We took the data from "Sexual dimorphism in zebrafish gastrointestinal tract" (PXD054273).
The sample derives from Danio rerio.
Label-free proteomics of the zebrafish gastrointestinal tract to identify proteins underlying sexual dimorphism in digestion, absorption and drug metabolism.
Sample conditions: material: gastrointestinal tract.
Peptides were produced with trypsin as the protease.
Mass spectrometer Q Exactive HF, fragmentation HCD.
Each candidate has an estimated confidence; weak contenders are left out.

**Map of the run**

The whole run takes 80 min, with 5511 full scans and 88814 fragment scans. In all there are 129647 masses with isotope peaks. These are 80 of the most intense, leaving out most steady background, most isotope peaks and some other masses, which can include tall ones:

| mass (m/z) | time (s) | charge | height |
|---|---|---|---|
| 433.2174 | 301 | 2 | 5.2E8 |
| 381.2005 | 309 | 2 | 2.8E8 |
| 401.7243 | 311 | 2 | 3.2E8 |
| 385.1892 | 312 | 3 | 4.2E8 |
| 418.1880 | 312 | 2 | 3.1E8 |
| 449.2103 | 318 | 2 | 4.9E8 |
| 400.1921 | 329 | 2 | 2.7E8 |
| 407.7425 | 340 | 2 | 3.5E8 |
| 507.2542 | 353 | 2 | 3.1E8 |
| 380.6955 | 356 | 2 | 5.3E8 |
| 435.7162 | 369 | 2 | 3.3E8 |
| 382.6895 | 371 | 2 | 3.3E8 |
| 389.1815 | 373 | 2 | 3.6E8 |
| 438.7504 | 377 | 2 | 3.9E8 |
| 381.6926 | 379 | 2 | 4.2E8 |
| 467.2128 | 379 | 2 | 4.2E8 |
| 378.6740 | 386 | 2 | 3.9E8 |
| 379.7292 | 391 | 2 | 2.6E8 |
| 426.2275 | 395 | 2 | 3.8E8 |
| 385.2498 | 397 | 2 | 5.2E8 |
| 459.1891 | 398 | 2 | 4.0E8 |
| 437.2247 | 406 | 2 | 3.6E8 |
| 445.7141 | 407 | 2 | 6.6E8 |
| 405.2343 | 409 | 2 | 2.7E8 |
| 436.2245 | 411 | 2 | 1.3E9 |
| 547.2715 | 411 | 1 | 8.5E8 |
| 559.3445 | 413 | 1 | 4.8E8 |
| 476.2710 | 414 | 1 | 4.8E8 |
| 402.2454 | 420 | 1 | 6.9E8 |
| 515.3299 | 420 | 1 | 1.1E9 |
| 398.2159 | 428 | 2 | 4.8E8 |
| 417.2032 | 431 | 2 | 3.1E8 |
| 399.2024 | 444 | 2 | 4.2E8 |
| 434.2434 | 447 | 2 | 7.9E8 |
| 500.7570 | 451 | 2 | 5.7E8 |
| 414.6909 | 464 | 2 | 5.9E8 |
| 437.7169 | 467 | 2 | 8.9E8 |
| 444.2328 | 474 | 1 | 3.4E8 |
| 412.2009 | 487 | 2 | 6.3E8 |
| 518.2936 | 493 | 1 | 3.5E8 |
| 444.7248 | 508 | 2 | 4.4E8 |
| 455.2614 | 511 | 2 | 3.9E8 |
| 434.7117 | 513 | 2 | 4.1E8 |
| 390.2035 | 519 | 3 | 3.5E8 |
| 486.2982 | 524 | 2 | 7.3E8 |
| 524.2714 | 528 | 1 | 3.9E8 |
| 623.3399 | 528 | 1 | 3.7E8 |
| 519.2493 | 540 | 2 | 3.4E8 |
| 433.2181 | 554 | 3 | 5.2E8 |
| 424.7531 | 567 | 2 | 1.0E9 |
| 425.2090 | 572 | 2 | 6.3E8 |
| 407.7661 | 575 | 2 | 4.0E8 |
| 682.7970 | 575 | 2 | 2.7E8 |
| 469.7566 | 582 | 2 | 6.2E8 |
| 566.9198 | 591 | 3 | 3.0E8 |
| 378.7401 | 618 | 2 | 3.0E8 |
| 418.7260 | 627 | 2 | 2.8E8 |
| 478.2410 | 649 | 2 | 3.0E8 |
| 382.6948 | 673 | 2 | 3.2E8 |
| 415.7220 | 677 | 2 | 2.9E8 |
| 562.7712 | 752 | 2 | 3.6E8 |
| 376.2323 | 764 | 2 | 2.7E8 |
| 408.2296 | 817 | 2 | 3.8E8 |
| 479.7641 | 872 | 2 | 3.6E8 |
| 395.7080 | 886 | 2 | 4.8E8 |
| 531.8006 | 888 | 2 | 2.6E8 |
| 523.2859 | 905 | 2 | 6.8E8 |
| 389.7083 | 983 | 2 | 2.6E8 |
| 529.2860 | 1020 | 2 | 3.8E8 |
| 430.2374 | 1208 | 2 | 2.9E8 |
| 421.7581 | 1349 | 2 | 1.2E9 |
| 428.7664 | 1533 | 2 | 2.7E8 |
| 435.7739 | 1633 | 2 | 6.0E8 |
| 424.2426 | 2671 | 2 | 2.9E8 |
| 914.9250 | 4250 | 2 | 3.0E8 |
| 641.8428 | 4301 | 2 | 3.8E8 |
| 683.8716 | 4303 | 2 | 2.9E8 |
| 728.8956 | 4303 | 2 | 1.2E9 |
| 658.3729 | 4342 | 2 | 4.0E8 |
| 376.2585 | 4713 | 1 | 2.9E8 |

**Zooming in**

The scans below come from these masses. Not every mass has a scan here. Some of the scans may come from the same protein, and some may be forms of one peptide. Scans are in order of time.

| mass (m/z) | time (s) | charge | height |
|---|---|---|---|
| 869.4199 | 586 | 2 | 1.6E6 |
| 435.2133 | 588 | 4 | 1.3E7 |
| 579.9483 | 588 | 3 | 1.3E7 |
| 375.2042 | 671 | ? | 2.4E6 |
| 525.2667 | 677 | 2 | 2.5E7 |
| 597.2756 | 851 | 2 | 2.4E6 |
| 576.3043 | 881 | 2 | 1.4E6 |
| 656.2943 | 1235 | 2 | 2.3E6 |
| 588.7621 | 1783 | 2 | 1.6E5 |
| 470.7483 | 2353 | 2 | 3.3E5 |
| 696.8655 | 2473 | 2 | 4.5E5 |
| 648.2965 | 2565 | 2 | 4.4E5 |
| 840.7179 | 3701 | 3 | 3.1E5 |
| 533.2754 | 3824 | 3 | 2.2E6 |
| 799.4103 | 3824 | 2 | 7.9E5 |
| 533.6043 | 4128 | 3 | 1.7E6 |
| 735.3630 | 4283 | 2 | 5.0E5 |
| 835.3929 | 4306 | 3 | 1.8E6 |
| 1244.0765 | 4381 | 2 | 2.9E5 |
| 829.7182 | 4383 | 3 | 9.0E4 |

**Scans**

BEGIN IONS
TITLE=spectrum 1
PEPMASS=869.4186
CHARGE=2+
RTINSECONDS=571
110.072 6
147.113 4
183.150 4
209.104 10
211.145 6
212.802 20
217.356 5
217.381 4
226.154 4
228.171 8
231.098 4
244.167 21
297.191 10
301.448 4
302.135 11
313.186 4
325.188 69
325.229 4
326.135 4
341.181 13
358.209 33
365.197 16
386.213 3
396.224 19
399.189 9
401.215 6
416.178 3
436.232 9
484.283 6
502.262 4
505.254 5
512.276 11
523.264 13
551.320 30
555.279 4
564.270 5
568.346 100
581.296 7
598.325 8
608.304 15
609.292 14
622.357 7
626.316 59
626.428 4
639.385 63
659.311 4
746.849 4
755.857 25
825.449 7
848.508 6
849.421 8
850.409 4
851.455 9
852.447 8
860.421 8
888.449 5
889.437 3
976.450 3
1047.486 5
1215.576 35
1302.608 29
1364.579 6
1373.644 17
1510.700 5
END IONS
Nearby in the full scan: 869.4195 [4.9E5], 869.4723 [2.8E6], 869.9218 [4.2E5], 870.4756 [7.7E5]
Candidates:
* VQHASPAASYSHTPER (almost certain, 99%)
Source protein: alkaline phosphatase (alpi.2, Q4QRJ9)
Peaks accounted for: 110.072: immonium H | 365.197: b3 | 401.215: y3 | 436.232: b4 | 502.262: y4 | 505.254: b5-H2O | 523.264: b5 | 746.849: y14-H2O²⁺ | 755.857: y14²⁺ | 849.421: b9 | 860.421: parent-H2O²⁺ | 976.450: y8 | 1047.486: y9 | 1215.576: y11 | 1302.608: y12 | 1373.644: y13 | 1510.700: y14

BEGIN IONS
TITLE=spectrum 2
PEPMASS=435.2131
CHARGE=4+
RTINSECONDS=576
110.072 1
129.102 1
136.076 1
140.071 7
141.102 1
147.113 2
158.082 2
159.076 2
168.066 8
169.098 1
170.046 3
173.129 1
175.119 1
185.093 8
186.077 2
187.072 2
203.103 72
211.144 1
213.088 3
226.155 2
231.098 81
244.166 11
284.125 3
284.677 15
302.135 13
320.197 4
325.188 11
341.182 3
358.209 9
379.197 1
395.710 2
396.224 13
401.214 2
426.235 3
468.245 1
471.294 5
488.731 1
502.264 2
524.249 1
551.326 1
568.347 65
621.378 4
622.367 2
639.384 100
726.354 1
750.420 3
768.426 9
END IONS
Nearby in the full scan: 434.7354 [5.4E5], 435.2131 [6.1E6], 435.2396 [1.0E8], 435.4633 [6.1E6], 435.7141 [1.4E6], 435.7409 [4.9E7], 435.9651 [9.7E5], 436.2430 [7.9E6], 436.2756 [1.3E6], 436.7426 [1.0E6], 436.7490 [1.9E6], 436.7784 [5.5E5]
Candidates:
* VQHASPAASYSHTPER (highly likely, 90%)
Source protein: alkaline phosphatase (alpi.2, Q4QRJ9)
Peaks accounted for: 110.072: immonium H | 136.076: immonium Y | 175.119: y1 | 401.214: y3 | 488.731: y8²⁺ | 502.264: y4 | 524.249: y9²⁺ | 726.354: y6

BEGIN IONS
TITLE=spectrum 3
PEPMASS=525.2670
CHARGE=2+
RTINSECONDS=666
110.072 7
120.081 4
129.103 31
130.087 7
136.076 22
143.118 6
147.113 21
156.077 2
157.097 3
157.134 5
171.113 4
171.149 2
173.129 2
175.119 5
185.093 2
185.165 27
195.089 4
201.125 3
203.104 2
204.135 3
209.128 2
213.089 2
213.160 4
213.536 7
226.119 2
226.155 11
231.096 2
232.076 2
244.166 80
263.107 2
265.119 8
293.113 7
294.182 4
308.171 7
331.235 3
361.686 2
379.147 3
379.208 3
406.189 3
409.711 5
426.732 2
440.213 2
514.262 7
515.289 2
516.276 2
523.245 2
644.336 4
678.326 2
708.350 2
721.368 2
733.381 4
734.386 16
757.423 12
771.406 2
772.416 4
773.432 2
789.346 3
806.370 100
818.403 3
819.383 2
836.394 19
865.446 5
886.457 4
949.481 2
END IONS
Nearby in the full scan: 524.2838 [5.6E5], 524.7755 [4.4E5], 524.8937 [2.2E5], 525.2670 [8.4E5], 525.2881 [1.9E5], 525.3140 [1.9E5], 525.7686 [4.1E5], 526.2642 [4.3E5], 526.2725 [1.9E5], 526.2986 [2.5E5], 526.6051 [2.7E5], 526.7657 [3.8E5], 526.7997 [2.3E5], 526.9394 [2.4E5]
Candidates:
* YELERDPK (almost certain, 99%)
Source protein: alkaline phosphatase (alpi.2, Q4QRJ9)
Peaks accounted for: 129.103: y1-H2O | 130.087: y1-NH3 | 136.076: immonium Y | 147.113: y1 | 185.093: DP-CO internal | 213.089: DP internal | 226.155: y2-H2O | 244.166: y2 | 265.119: a2 | 293.113: b2 | 379.208: y6²⁺ | 514.262: LERD internal | 515.289: y4 | 644.336: y5 | 757.423: y6 | 789.346: b6-NH3 | 806.370: b6 | 886.457: y7

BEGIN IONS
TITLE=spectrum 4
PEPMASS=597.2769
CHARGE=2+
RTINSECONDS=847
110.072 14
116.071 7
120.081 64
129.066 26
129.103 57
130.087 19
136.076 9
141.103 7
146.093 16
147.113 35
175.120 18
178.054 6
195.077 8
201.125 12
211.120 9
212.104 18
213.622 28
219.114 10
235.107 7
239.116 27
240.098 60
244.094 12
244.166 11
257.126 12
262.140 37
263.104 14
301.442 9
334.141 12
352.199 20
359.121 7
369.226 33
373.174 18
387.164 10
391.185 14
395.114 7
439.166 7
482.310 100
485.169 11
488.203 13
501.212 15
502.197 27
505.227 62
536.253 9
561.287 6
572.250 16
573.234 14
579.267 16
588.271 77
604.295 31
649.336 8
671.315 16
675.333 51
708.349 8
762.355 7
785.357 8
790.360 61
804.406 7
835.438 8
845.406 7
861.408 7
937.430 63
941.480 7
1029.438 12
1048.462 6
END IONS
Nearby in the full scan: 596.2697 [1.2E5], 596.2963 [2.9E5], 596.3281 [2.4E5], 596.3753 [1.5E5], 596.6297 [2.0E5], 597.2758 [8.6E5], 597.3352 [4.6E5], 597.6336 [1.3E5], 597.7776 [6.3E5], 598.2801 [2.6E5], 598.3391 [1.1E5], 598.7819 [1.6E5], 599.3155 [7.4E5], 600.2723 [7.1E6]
Candidates:
* QQFDAVNEDK (almost certain, 99%)
Source protein: alkaline phosphatase (alpi.2, Q4QRJ9)
Peaks accounted for: 120.081: immonium F | 129.103: y1-H2O | 130.087: y1-NH3 | 147.113: y1 | 235.107: FD-CO internal | 239.116: b2-H2O | 240.098: b2-NH3 | 244.094: NE internal | 257.126: b2 | 262.140: y2 | 263.104: FD internal | 334.141: FDA internal | 359.121: NED internal | 373.174: y3-H2O | 387.164: b3-NH3 | 391.185: y3 | 488.203: y4-NH3 | 501.212: b4-H2O | 502.197: b4-NH3 | 505.227: y4 | 572.250: b5-H2O | 573.234: b5-NH3 | 588.271: parent-H2O²⁺ | 604.295: y5 | 671.315: b6-H2O | 675.333: y6 | 785.357: b7-H2O | 790.360: y7 | 937.430: y8 | 1029.438: b9-H2O | 1048.462: y9-NH3

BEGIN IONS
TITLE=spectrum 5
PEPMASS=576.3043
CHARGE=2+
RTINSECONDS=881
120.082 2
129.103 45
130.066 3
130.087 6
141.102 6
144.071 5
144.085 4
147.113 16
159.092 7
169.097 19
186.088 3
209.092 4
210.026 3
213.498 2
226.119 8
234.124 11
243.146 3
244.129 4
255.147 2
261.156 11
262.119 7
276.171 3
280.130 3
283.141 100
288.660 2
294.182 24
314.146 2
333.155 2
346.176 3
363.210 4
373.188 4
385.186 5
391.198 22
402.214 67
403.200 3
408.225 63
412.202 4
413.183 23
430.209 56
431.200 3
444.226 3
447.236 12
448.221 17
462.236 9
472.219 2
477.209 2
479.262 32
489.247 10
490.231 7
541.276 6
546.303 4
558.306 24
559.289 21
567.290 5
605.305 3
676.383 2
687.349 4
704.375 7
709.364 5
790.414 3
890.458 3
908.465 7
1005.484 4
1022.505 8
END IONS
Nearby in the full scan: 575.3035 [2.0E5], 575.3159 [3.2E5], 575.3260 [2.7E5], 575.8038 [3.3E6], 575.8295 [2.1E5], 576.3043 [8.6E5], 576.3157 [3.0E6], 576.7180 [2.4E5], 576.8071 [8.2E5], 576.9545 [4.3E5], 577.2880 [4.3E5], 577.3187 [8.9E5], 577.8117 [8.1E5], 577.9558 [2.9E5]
Candidates:
* KNAQYVWNK isolated at M+1 (almost certain, 99%)
Source protein: alkaline phosphatase (alpi.2, Q4QRJ9)
Peaks accounted for: 129.103: y1-H2O | 130.087: y1-NH3 | 147.113: y1 | 159.092: immonium W | 226.119: b2-NH3 | 243.146: b2 | 244.129: y2-NH3 | 261.156: y2 | 314.146: NAQ internal | 391.198: QYV internal | 430.209: y3-NH3 | 447.236: y3 | 462.236: AQYV internal | 477.209: NAQY internal | 546.303: y4 | 567.290: parent-NH3²⁺ | 605.305: b5 | 676.383: a6 | 687.349: b6-NH3 | 704.375: b6 | 709.364: y5 | 890.458: b7 | 908.465: y7 | 1005.484: y8-NH3 | 1022.505: y8

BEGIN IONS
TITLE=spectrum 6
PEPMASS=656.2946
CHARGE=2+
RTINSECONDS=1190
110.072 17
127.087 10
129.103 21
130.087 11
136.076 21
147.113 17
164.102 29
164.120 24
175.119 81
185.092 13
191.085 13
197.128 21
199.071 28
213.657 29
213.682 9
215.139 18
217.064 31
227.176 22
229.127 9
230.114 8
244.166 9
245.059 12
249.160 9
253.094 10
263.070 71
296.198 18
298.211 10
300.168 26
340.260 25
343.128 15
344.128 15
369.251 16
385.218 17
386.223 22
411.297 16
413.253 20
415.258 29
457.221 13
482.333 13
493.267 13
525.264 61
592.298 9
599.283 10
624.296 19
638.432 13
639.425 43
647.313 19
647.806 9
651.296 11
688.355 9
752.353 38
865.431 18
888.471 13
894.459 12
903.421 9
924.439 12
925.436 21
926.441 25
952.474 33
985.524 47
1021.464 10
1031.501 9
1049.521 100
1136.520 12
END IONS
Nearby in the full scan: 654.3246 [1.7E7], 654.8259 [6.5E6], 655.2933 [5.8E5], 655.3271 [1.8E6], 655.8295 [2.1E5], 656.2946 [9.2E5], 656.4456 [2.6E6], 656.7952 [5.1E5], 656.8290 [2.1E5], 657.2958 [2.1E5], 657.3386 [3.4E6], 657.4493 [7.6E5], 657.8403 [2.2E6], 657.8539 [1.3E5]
Candidates:
* M[Oxidation]DPSLTEM[Oxidation]VEK (almost certain, 99%)
Source protein: alkaline phosphatase (alpi.2, Q4QRJ9)
Peaks accounted for: 129.103: y1-H2O | 130.087: y1-NH3 | 147.113: y1 | 199.071: b2-CH4SO | 245.059: b2-H2O | 263.070: b2 | 493.267: y9-CH4SO²⁺ | 525.264: y9²⁺ | 624.296: parent-CH4SO²⁺ | 651.296: y5 | 688.355: y6-CH4SO | 752.353: y6 | 865.431: y7 | 888.471: y8-CH4SO | 952.474: y8 | 985.524: y9-CH4SO | 1031.501: y9-H2O | 1049.521: y9

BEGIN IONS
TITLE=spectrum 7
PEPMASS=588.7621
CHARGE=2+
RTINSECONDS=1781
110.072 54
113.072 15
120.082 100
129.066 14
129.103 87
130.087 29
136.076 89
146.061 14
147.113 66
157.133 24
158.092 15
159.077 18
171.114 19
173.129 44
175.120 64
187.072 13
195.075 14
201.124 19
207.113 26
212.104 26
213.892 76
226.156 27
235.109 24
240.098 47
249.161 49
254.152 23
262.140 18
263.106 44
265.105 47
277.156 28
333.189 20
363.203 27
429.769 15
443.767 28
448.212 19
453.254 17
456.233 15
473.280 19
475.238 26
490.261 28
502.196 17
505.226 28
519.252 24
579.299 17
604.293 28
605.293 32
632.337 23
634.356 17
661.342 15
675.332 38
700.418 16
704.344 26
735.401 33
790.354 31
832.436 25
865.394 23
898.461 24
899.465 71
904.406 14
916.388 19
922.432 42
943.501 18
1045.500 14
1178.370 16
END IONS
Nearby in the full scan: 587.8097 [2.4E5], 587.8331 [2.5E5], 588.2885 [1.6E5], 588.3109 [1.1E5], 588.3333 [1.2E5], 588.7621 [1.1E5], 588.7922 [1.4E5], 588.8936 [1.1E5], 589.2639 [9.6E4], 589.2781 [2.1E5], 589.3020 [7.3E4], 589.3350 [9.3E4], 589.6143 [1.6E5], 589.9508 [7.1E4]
Against scan 4, this peptide measures about 17.03 Da lighter. Recurring here: scan 4's y1, y2, y4, y5, y6 and y7. Shifted by that mass: that scan's b2 to 240.098.
Candidates:
* [Gln->pyro-Glu]-QQFDAVNEDK (almost certain, 99%)
Source protein: alkaline phosphatase (alpi.2, Q4QRJ9)
Peaks accounted for: 120.082: immonium F | 129.103: y1-H2O | 130.087: y1-NH3 | 147.113: y1 | 212.104: a2 | 240.098: b2 | 262.140: y2 | 502.196: b4 | 505.226: y4 | 604.293: y5 | 675.332: y6 | 790.354: y7

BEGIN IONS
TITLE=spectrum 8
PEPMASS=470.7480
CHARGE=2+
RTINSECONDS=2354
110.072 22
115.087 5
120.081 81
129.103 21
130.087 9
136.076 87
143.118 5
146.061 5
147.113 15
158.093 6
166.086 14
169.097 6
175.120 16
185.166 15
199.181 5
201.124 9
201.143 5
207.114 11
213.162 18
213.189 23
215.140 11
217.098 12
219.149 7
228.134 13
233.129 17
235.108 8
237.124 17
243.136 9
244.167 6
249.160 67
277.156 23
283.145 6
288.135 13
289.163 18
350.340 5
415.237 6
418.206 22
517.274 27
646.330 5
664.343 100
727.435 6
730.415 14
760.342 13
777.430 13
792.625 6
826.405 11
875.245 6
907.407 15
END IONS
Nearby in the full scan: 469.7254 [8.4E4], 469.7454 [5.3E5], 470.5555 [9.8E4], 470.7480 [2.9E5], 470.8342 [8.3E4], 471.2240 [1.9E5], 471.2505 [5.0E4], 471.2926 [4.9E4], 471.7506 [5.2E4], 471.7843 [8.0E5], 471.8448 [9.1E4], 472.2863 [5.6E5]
Candidates:
* YLFVEGGR (almost certain, 99%)
Source protein: alkaline phosphatase (alpi.2, Q4QRJ9)
Peaks accounted for: 120.081: immonium F | 136.076: immonium Y | 158.093: y1-NH3 | 175.120: y1 | 249.160: a2 | 277.156: b2 | 289.163: y3 | 418.206: y4 | 517.274: y5 | 646.330: y6-H2O | 664.343: y6 | 777.430: y7

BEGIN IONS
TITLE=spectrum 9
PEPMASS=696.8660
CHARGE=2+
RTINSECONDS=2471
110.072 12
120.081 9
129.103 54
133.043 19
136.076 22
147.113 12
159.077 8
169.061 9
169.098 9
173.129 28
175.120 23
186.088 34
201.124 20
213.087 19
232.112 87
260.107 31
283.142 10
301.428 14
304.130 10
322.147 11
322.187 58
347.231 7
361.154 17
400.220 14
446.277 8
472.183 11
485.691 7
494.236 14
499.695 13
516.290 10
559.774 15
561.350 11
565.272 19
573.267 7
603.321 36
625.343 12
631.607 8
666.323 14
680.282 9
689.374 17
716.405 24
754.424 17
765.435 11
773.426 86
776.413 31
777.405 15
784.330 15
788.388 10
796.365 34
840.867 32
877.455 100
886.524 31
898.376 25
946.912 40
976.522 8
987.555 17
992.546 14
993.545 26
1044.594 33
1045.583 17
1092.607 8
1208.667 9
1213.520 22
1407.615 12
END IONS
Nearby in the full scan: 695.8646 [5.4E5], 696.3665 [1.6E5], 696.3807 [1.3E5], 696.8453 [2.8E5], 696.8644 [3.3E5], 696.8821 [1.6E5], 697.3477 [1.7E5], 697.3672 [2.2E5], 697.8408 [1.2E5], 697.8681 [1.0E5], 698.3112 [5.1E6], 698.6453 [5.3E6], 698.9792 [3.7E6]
Candidates:
* ANYGTLGLSAAAQR (almost certain, 99%)
Source protein: alkaline phosphatase (alpi.2, Q4QRJ9)
Peaks accounted for: 136.076: immonium Y | 169.061: b2-NH3 | 175.120: y1 | 186.088: b2 | 516.290: y5 | 603.321: y6 | 716.405: y7 | 773.426: y8 | 877.455: b9 | 886.524: y9 | 987.555: y10 | 1044.594: y11

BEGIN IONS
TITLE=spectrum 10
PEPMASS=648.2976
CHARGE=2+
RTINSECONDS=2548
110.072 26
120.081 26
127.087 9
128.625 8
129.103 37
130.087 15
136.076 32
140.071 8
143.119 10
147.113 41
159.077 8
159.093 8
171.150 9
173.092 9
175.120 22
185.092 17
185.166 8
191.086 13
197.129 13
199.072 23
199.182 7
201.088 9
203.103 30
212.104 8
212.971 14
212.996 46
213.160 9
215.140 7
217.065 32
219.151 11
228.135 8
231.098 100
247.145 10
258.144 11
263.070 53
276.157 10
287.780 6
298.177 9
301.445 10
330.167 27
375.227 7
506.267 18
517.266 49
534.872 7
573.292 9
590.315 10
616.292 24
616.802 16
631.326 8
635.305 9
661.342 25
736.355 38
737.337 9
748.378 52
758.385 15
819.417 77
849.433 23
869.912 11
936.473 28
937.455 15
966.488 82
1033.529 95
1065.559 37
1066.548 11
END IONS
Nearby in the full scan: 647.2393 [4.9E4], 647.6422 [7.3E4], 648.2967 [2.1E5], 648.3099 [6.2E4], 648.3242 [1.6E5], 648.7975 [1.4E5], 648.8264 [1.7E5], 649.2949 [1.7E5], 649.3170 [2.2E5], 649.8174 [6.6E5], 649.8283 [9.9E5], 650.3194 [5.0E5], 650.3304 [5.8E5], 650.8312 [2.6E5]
Relative to scan 6, the neutral mass is about 15.99 Da lighter. Shared peaks include that scan's b2 and y1. Moved by the same mass: scan 6's y5 to 635.305, y6 to 736.355, y7 to 849.433, y8 to 936.473, y9 to 1033.529.
Candidates:
* M[Oxidation]DPSLTEMVEK (almost certain, 99%)
Source protein: alkaline phosphatase (alpi.2, Q4QRJ9)
Peaks accounted for: 129.103: y1-H2O | 130.087: y1-NH3 | 147.113: y1 | 199.072: b2-CH4SO | 258.144: y2-H2O | 263.070: b2 | 276.157: y2 | 298.177: PSL internal | 375.227: y3 | 506.267: y4 | 517.266: y9²⁺ | 635.305: y5 | 736.355: y6 | 849.433: y7 | 936.473: y8 | 1033.529: y9

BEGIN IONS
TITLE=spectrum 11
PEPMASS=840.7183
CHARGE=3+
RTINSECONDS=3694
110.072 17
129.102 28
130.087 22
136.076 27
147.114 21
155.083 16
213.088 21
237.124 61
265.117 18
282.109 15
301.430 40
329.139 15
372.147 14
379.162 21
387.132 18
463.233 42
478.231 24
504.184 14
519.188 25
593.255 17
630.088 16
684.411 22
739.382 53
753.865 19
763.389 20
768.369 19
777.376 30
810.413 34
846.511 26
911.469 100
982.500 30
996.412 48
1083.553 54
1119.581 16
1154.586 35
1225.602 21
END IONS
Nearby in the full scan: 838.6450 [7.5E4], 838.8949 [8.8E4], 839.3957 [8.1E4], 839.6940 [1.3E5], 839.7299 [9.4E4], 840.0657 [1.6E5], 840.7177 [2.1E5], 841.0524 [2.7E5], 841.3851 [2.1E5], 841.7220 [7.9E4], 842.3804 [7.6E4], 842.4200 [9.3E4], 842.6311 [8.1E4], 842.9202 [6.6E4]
Candidates:
* TYNVDQQM[Oxidation]PDSAATATAYLC[Carbamidomethyl]GVK (almost certain, 99%)
Source protein: alkaline phosphatase (alpi.2, Q4QRJ9)
Peaks accounted for: 129.102: y1-H2O | 130.087: y1-NH3 | 136.076: immonium Y | 147.114: y1 | 213.088: PD internal | 237.124: a2 | 265.117: b2 | 379.162: b3 | 463.233: y4 | 478.231: b4 | 519.188: DQQM[Oxidation] internal | 593.255: b5 | 739.382: y6 | 753.865: y15-H2O²⁺ | 810.413: y7 | 911.469: y8 | 982.500: y9 | 996.412: b8 | 1083.553: y10 | 1154.586: y11 | 1225.602: y12

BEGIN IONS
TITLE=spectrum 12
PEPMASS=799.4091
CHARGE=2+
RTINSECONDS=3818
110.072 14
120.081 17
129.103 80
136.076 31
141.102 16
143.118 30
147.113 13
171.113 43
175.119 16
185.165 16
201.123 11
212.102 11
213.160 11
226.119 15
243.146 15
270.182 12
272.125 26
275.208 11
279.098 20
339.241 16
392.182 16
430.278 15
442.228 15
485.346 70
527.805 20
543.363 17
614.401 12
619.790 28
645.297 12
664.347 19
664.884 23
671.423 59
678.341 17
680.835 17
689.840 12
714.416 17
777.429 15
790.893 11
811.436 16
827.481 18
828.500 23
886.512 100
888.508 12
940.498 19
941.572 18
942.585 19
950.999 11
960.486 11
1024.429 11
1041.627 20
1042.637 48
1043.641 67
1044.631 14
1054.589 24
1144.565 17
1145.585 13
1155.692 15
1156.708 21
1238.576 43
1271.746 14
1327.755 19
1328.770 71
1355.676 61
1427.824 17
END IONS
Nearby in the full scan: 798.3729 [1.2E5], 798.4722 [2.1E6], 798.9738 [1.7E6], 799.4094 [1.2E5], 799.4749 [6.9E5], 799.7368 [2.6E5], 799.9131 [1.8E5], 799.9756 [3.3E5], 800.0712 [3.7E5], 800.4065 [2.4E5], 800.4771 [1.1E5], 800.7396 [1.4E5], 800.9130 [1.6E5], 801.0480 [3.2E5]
Compared with scan 8, the neutral mass is about 657.32 Da heavier. Shared peaks include scan 8's y1, y6 and y7.
Candidates:
* KNPNGFYLFVEGGR (highly likely, 90%)
Source protein: alkaline phosphatase (alpi.2, Q4QRJ9)
Peaks accounted for: 120.081: immonium F | 136.076: immonium Y | 175.119: y1 | 226.119: b2-NH3 | 243.146: b2 | 664.347: y6 | 678.341: y12²⁺ | 777.429: y7 | 790.893: parent-NH3²⁺ | 940.498: y8 | 1144.565: y10 | 1355.676: y12
Another precursor seems to contribute: GLVGDITLENVPLKK (2+, m/z 798.47): 147.113: y1 | 171.113: b2 | 270.182: b3 | 275.208: y2 | 442.228: b5 | 485.346: y4 | 1041.627: y9

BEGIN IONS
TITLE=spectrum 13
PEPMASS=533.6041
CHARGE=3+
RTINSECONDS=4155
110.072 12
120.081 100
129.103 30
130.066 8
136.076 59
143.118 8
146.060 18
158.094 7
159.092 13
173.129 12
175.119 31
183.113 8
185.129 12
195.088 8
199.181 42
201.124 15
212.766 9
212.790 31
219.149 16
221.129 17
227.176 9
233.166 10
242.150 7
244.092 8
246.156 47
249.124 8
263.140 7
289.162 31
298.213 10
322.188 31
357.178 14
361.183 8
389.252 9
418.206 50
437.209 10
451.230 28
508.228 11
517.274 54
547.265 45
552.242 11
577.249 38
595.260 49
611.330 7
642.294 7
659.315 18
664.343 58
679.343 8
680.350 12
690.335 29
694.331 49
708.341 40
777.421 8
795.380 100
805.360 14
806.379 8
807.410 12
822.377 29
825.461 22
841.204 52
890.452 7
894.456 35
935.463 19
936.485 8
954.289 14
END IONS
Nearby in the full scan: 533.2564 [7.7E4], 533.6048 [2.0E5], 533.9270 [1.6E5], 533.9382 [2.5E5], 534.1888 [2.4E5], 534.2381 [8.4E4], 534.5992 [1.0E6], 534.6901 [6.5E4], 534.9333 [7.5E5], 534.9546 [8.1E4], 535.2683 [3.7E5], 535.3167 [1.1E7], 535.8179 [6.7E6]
Compared with scan 12, the neutral mass is about 0.99 Da heavier. The peaks in common include scan 12's y1, y6 and y7.
Candidates:
* KNPN[Deamidated]GFYLFVEGGR (more likely than not, 80%)
* KN[Deamidated]PNGFYLFVEGGR (less likely, 20%)
Same sequence; the site is what is uncertain.
Source protein: alkaline phosphatase (alpi.2, Q4QRJ9)
Peaks accounted for, taking the likeliest candidate: 120.081: immonium F | 136.076: immonium Y | 158.094: y1-NH3 | 175.119: y1 | 244.092: EGG internal | 289.162: y3 | 322.188: b3-H2O | 418.206: y4 | 517.274: y5 | 642.294: b6-NH3 | 659.315: b6 | 664.343: y6 | 777.421: y7 | 805.360: b7-NH3 | 822.377: b7 | 935.463: b8

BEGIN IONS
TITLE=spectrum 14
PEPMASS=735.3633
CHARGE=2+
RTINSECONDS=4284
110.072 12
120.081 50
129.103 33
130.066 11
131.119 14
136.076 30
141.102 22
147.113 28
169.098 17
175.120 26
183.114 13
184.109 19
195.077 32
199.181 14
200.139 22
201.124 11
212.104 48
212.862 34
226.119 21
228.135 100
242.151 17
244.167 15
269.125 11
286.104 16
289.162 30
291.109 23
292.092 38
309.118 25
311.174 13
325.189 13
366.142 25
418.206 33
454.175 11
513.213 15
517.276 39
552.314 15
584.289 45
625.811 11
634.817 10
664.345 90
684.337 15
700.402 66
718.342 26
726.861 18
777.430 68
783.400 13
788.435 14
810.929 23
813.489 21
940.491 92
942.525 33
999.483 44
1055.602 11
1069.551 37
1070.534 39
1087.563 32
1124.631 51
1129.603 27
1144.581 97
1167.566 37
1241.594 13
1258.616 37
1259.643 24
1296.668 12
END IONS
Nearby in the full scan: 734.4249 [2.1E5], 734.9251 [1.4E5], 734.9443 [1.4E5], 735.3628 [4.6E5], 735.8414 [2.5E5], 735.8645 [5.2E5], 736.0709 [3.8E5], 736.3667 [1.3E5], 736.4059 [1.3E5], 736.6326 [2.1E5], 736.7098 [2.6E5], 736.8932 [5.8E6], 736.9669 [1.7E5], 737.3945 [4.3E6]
Against scan 12, the neutral mass is about 128.09 Da lighter. Shared peaks include that scan's y1, y6, y7, y8 and y10.
Candidates:
* NPNGFYLFVEGGR (almost certain, 99%)
Source protein: alkaline phosphatase (alpi.2, Q4QRJ9)
Peaks accounted for: 120.081: immonium F | 136.076: immonium Y | 175.120: y1 | 184.109: a2 | 195.077: b2-NH3 | 212.104: b2 | 269.125: PNG internal | 289.162: y3 | 309.118: b3-NH3 | 366.142: b4-NH3 | 418.206: y4 | 513.213: b5-NH3 | 517.276: y5 | 664.345: y6 | 777.430: y7 | 940.491: y8 | 1069.551: y9-H2O | 1070.534: y9-NH3 | 1087.563: y9 | 1144.581: y10 | 1241.594: y11-NH3 | 1258.616: y11

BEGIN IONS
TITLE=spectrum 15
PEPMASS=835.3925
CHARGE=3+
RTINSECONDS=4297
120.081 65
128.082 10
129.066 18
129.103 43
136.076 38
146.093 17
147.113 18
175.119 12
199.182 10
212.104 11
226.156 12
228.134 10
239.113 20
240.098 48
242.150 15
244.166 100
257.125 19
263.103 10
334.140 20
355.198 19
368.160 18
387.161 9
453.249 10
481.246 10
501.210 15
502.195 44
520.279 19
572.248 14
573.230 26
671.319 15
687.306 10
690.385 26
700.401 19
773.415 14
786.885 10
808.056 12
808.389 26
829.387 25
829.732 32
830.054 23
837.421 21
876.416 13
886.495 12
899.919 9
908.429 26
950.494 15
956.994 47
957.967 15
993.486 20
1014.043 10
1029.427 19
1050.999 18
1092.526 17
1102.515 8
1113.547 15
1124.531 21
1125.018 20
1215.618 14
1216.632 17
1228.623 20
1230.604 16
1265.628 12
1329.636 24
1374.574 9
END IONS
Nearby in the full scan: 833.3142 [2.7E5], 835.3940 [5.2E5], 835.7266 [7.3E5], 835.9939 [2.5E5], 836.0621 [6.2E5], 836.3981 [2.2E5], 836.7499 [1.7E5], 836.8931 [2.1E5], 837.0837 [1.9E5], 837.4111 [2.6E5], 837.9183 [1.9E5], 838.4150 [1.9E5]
Candidates:
* QQFDAVNEDKTDYLM[Oxidation]GLFEPK (almost certain, 99%)
Source protein: alkaline phosphatase (alpi.2, Q4QRJ9)
Peaks accounted for: 120.081: immonium F | 129.103: y1-H2O | 136.076: immonium Y | 147.113: y1 | 226.156: y2-H2O | 239.113: b2-H2O | 240.098: b2-NH3 | 244.166: y2 | 257.125: b2 | 263.103: FD internal | 334.140: FDA internal | 355.198: y3-H2O | 501.210: b4-H2O | 502.195: b4-NH3 | 520.279: y4 | 572.248: b5-H2O | 573.230: b5-NH3 | 671.319: b6-H2O | 687.306: b12-H2O²⁺ | 690.385: y6 | 786.885: y13²⁺ | 829.387: parent-H2O³⁺ | 837.421: y7 | 899.919: y15-NH3²⁺ | 908.429: y15²⁺ | 950.494: y8 | 957.967: y16²⁺ | 993.486: y17²⁺ | 1029.427: b9-H2O | 1050.999: y18²⁺ | 1092.526: y19-CH4SO²⁺ | 1124.531: y19²⁺ | 1329.636: y11 | 1374.574: b12-NH3

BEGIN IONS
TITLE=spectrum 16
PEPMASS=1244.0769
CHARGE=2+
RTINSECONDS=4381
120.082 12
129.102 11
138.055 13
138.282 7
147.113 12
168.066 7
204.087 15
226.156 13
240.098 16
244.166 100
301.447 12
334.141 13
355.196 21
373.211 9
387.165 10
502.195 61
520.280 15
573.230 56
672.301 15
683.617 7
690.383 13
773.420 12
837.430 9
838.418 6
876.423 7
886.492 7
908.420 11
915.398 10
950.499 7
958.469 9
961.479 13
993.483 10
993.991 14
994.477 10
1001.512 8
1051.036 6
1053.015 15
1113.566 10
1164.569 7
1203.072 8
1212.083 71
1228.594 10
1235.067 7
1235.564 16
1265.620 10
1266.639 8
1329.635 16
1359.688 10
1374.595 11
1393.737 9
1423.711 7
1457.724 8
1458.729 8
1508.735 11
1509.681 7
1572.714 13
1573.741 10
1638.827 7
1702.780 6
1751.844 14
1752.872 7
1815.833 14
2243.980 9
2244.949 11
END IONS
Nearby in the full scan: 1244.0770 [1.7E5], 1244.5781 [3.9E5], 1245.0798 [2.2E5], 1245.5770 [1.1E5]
Against scan 15, the neutral mass is about 17.02 Da lighter. Recurring here: scan 15's y2, y4, y6, y7, y8, y11, y15²⁺ and y17²⁺.
Candidates:
* [Gln->pyro-Glu]-QQFDAVNEDKTDYLM[Oxidation]GLFEPK (almost certain, 99%)
Source protein: alkaline phosphatase (alpi.2, Q4QRJ9)
Peaks accounted for: 120.082: immonium F | 129.102: y1-H2O | 147.113: y1 | 226.156: y2-H2O | 240.098: b2 | 244.166: y2 | 334.141: FDA internal | 355.196: y3-H2O | 373.211: y3 | 387.165: b3 | 502.195: b4 | 520.280: y4 | 573.230: b5 | 672.301: b6 | 690.383: y6 | 773.420: y7-CH4SO | 837.430: y7 | 908.420: y15²⁺ | 915.398: b8 | 950.499: y8 | 961.479: y17-CH4SO²⁺ | 993.483: y17²⁺ | 993.991: y17²⁺ iso1 | 1113.566: y9 | 1212.083: parent-CH4SO²⁺ | 1228.594: y10 | 1235.067: parent-H2O²⁺ | 1235.564: parent-NH3²⁺ | 1329.635: y11 | 1374.595: b12 | 1393.737: y12-CH4SO | 1457.724: y12 | 1458.729: y12 iso1 | 1751.844: y15-CH4SO | 1815.833: y15 | 2243.980: b19

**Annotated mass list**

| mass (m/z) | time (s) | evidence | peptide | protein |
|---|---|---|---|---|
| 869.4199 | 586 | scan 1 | VQHASPAASYSHTPER | alpi.2 |
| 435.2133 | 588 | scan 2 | VQHASPAASYSHTPER | alpi.2 |
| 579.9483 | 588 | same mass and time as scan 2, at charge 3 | VQHASPAASYSHTPER | alpi.2 |
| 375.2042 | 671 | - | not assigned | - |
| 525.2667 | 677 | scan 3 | YELERDPK | alpi.2 |
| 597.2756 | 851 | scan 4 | QQFDAVNEDK | alpi.2 |
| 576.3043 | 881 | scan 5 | KNAQYVWNK isolated at M+1 | alpi.2 |
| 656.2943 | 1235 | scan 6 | M[Oxidation]DPSLTEM[Oxidation]VEK | alpi.2 |
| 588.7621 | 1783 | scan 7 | [Gln->pyro-Glu]-QQFDAVNEDK | alpi.2 |
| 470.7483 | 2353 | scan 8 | YLFVEGGR | alpi.2 |
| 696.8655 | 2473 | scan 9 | ANYGTLGLSAAAQR | alpi.2 |
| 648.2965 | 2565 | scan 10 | M[Oxidation]DPSLTEMVEK | alpi.2 |
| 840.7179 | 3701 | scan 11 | TYNVDQQM[Oxidation]PDSAATATAYLC[Carbamidomethyl]GVK | alpi.2 |
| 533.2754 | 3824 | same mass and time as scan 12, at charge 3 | KNPNGFYLFVEGGR | alpi.2 |
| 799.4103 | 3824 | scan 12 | KNPNGFYLFVEGGR | alpi.2 |
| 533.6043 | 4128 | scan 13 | KNPN[Deamidated]GFYLFVEGGR (site uncertain) | alpi.2 |
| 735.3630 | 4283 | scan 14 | NPNGFYLFVEGGR | alpi.2 |
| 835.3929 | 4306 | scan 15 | QQFDAVNEDKTDYLM[Oxidation]GLFEPK | alpi.2 |
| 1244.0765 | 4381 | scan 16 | [Gln->pyro-Glu]-QQFDAVNEDKTDYLM[Oxidation]GLFEPK | alpi.2 |
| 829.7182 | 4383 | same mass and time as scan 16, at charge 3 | [Gln->pyro-Glu]-QQFDAVNEDKTDYLM[Oxidation]GLFEPK | alpi.2 |

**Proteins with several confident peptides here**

- Scans 1, 2, 3, 4, 5, 6, 7, 8, 9, 10, 11, 12, 13, 14, 15 and 16: 11 peptides of alkaline phosphatase (alpi.2, Q4QRJ9). These scans cover residues 105-141, 174-189, 262-291, 295-313 and 320-333 of its 521 residues.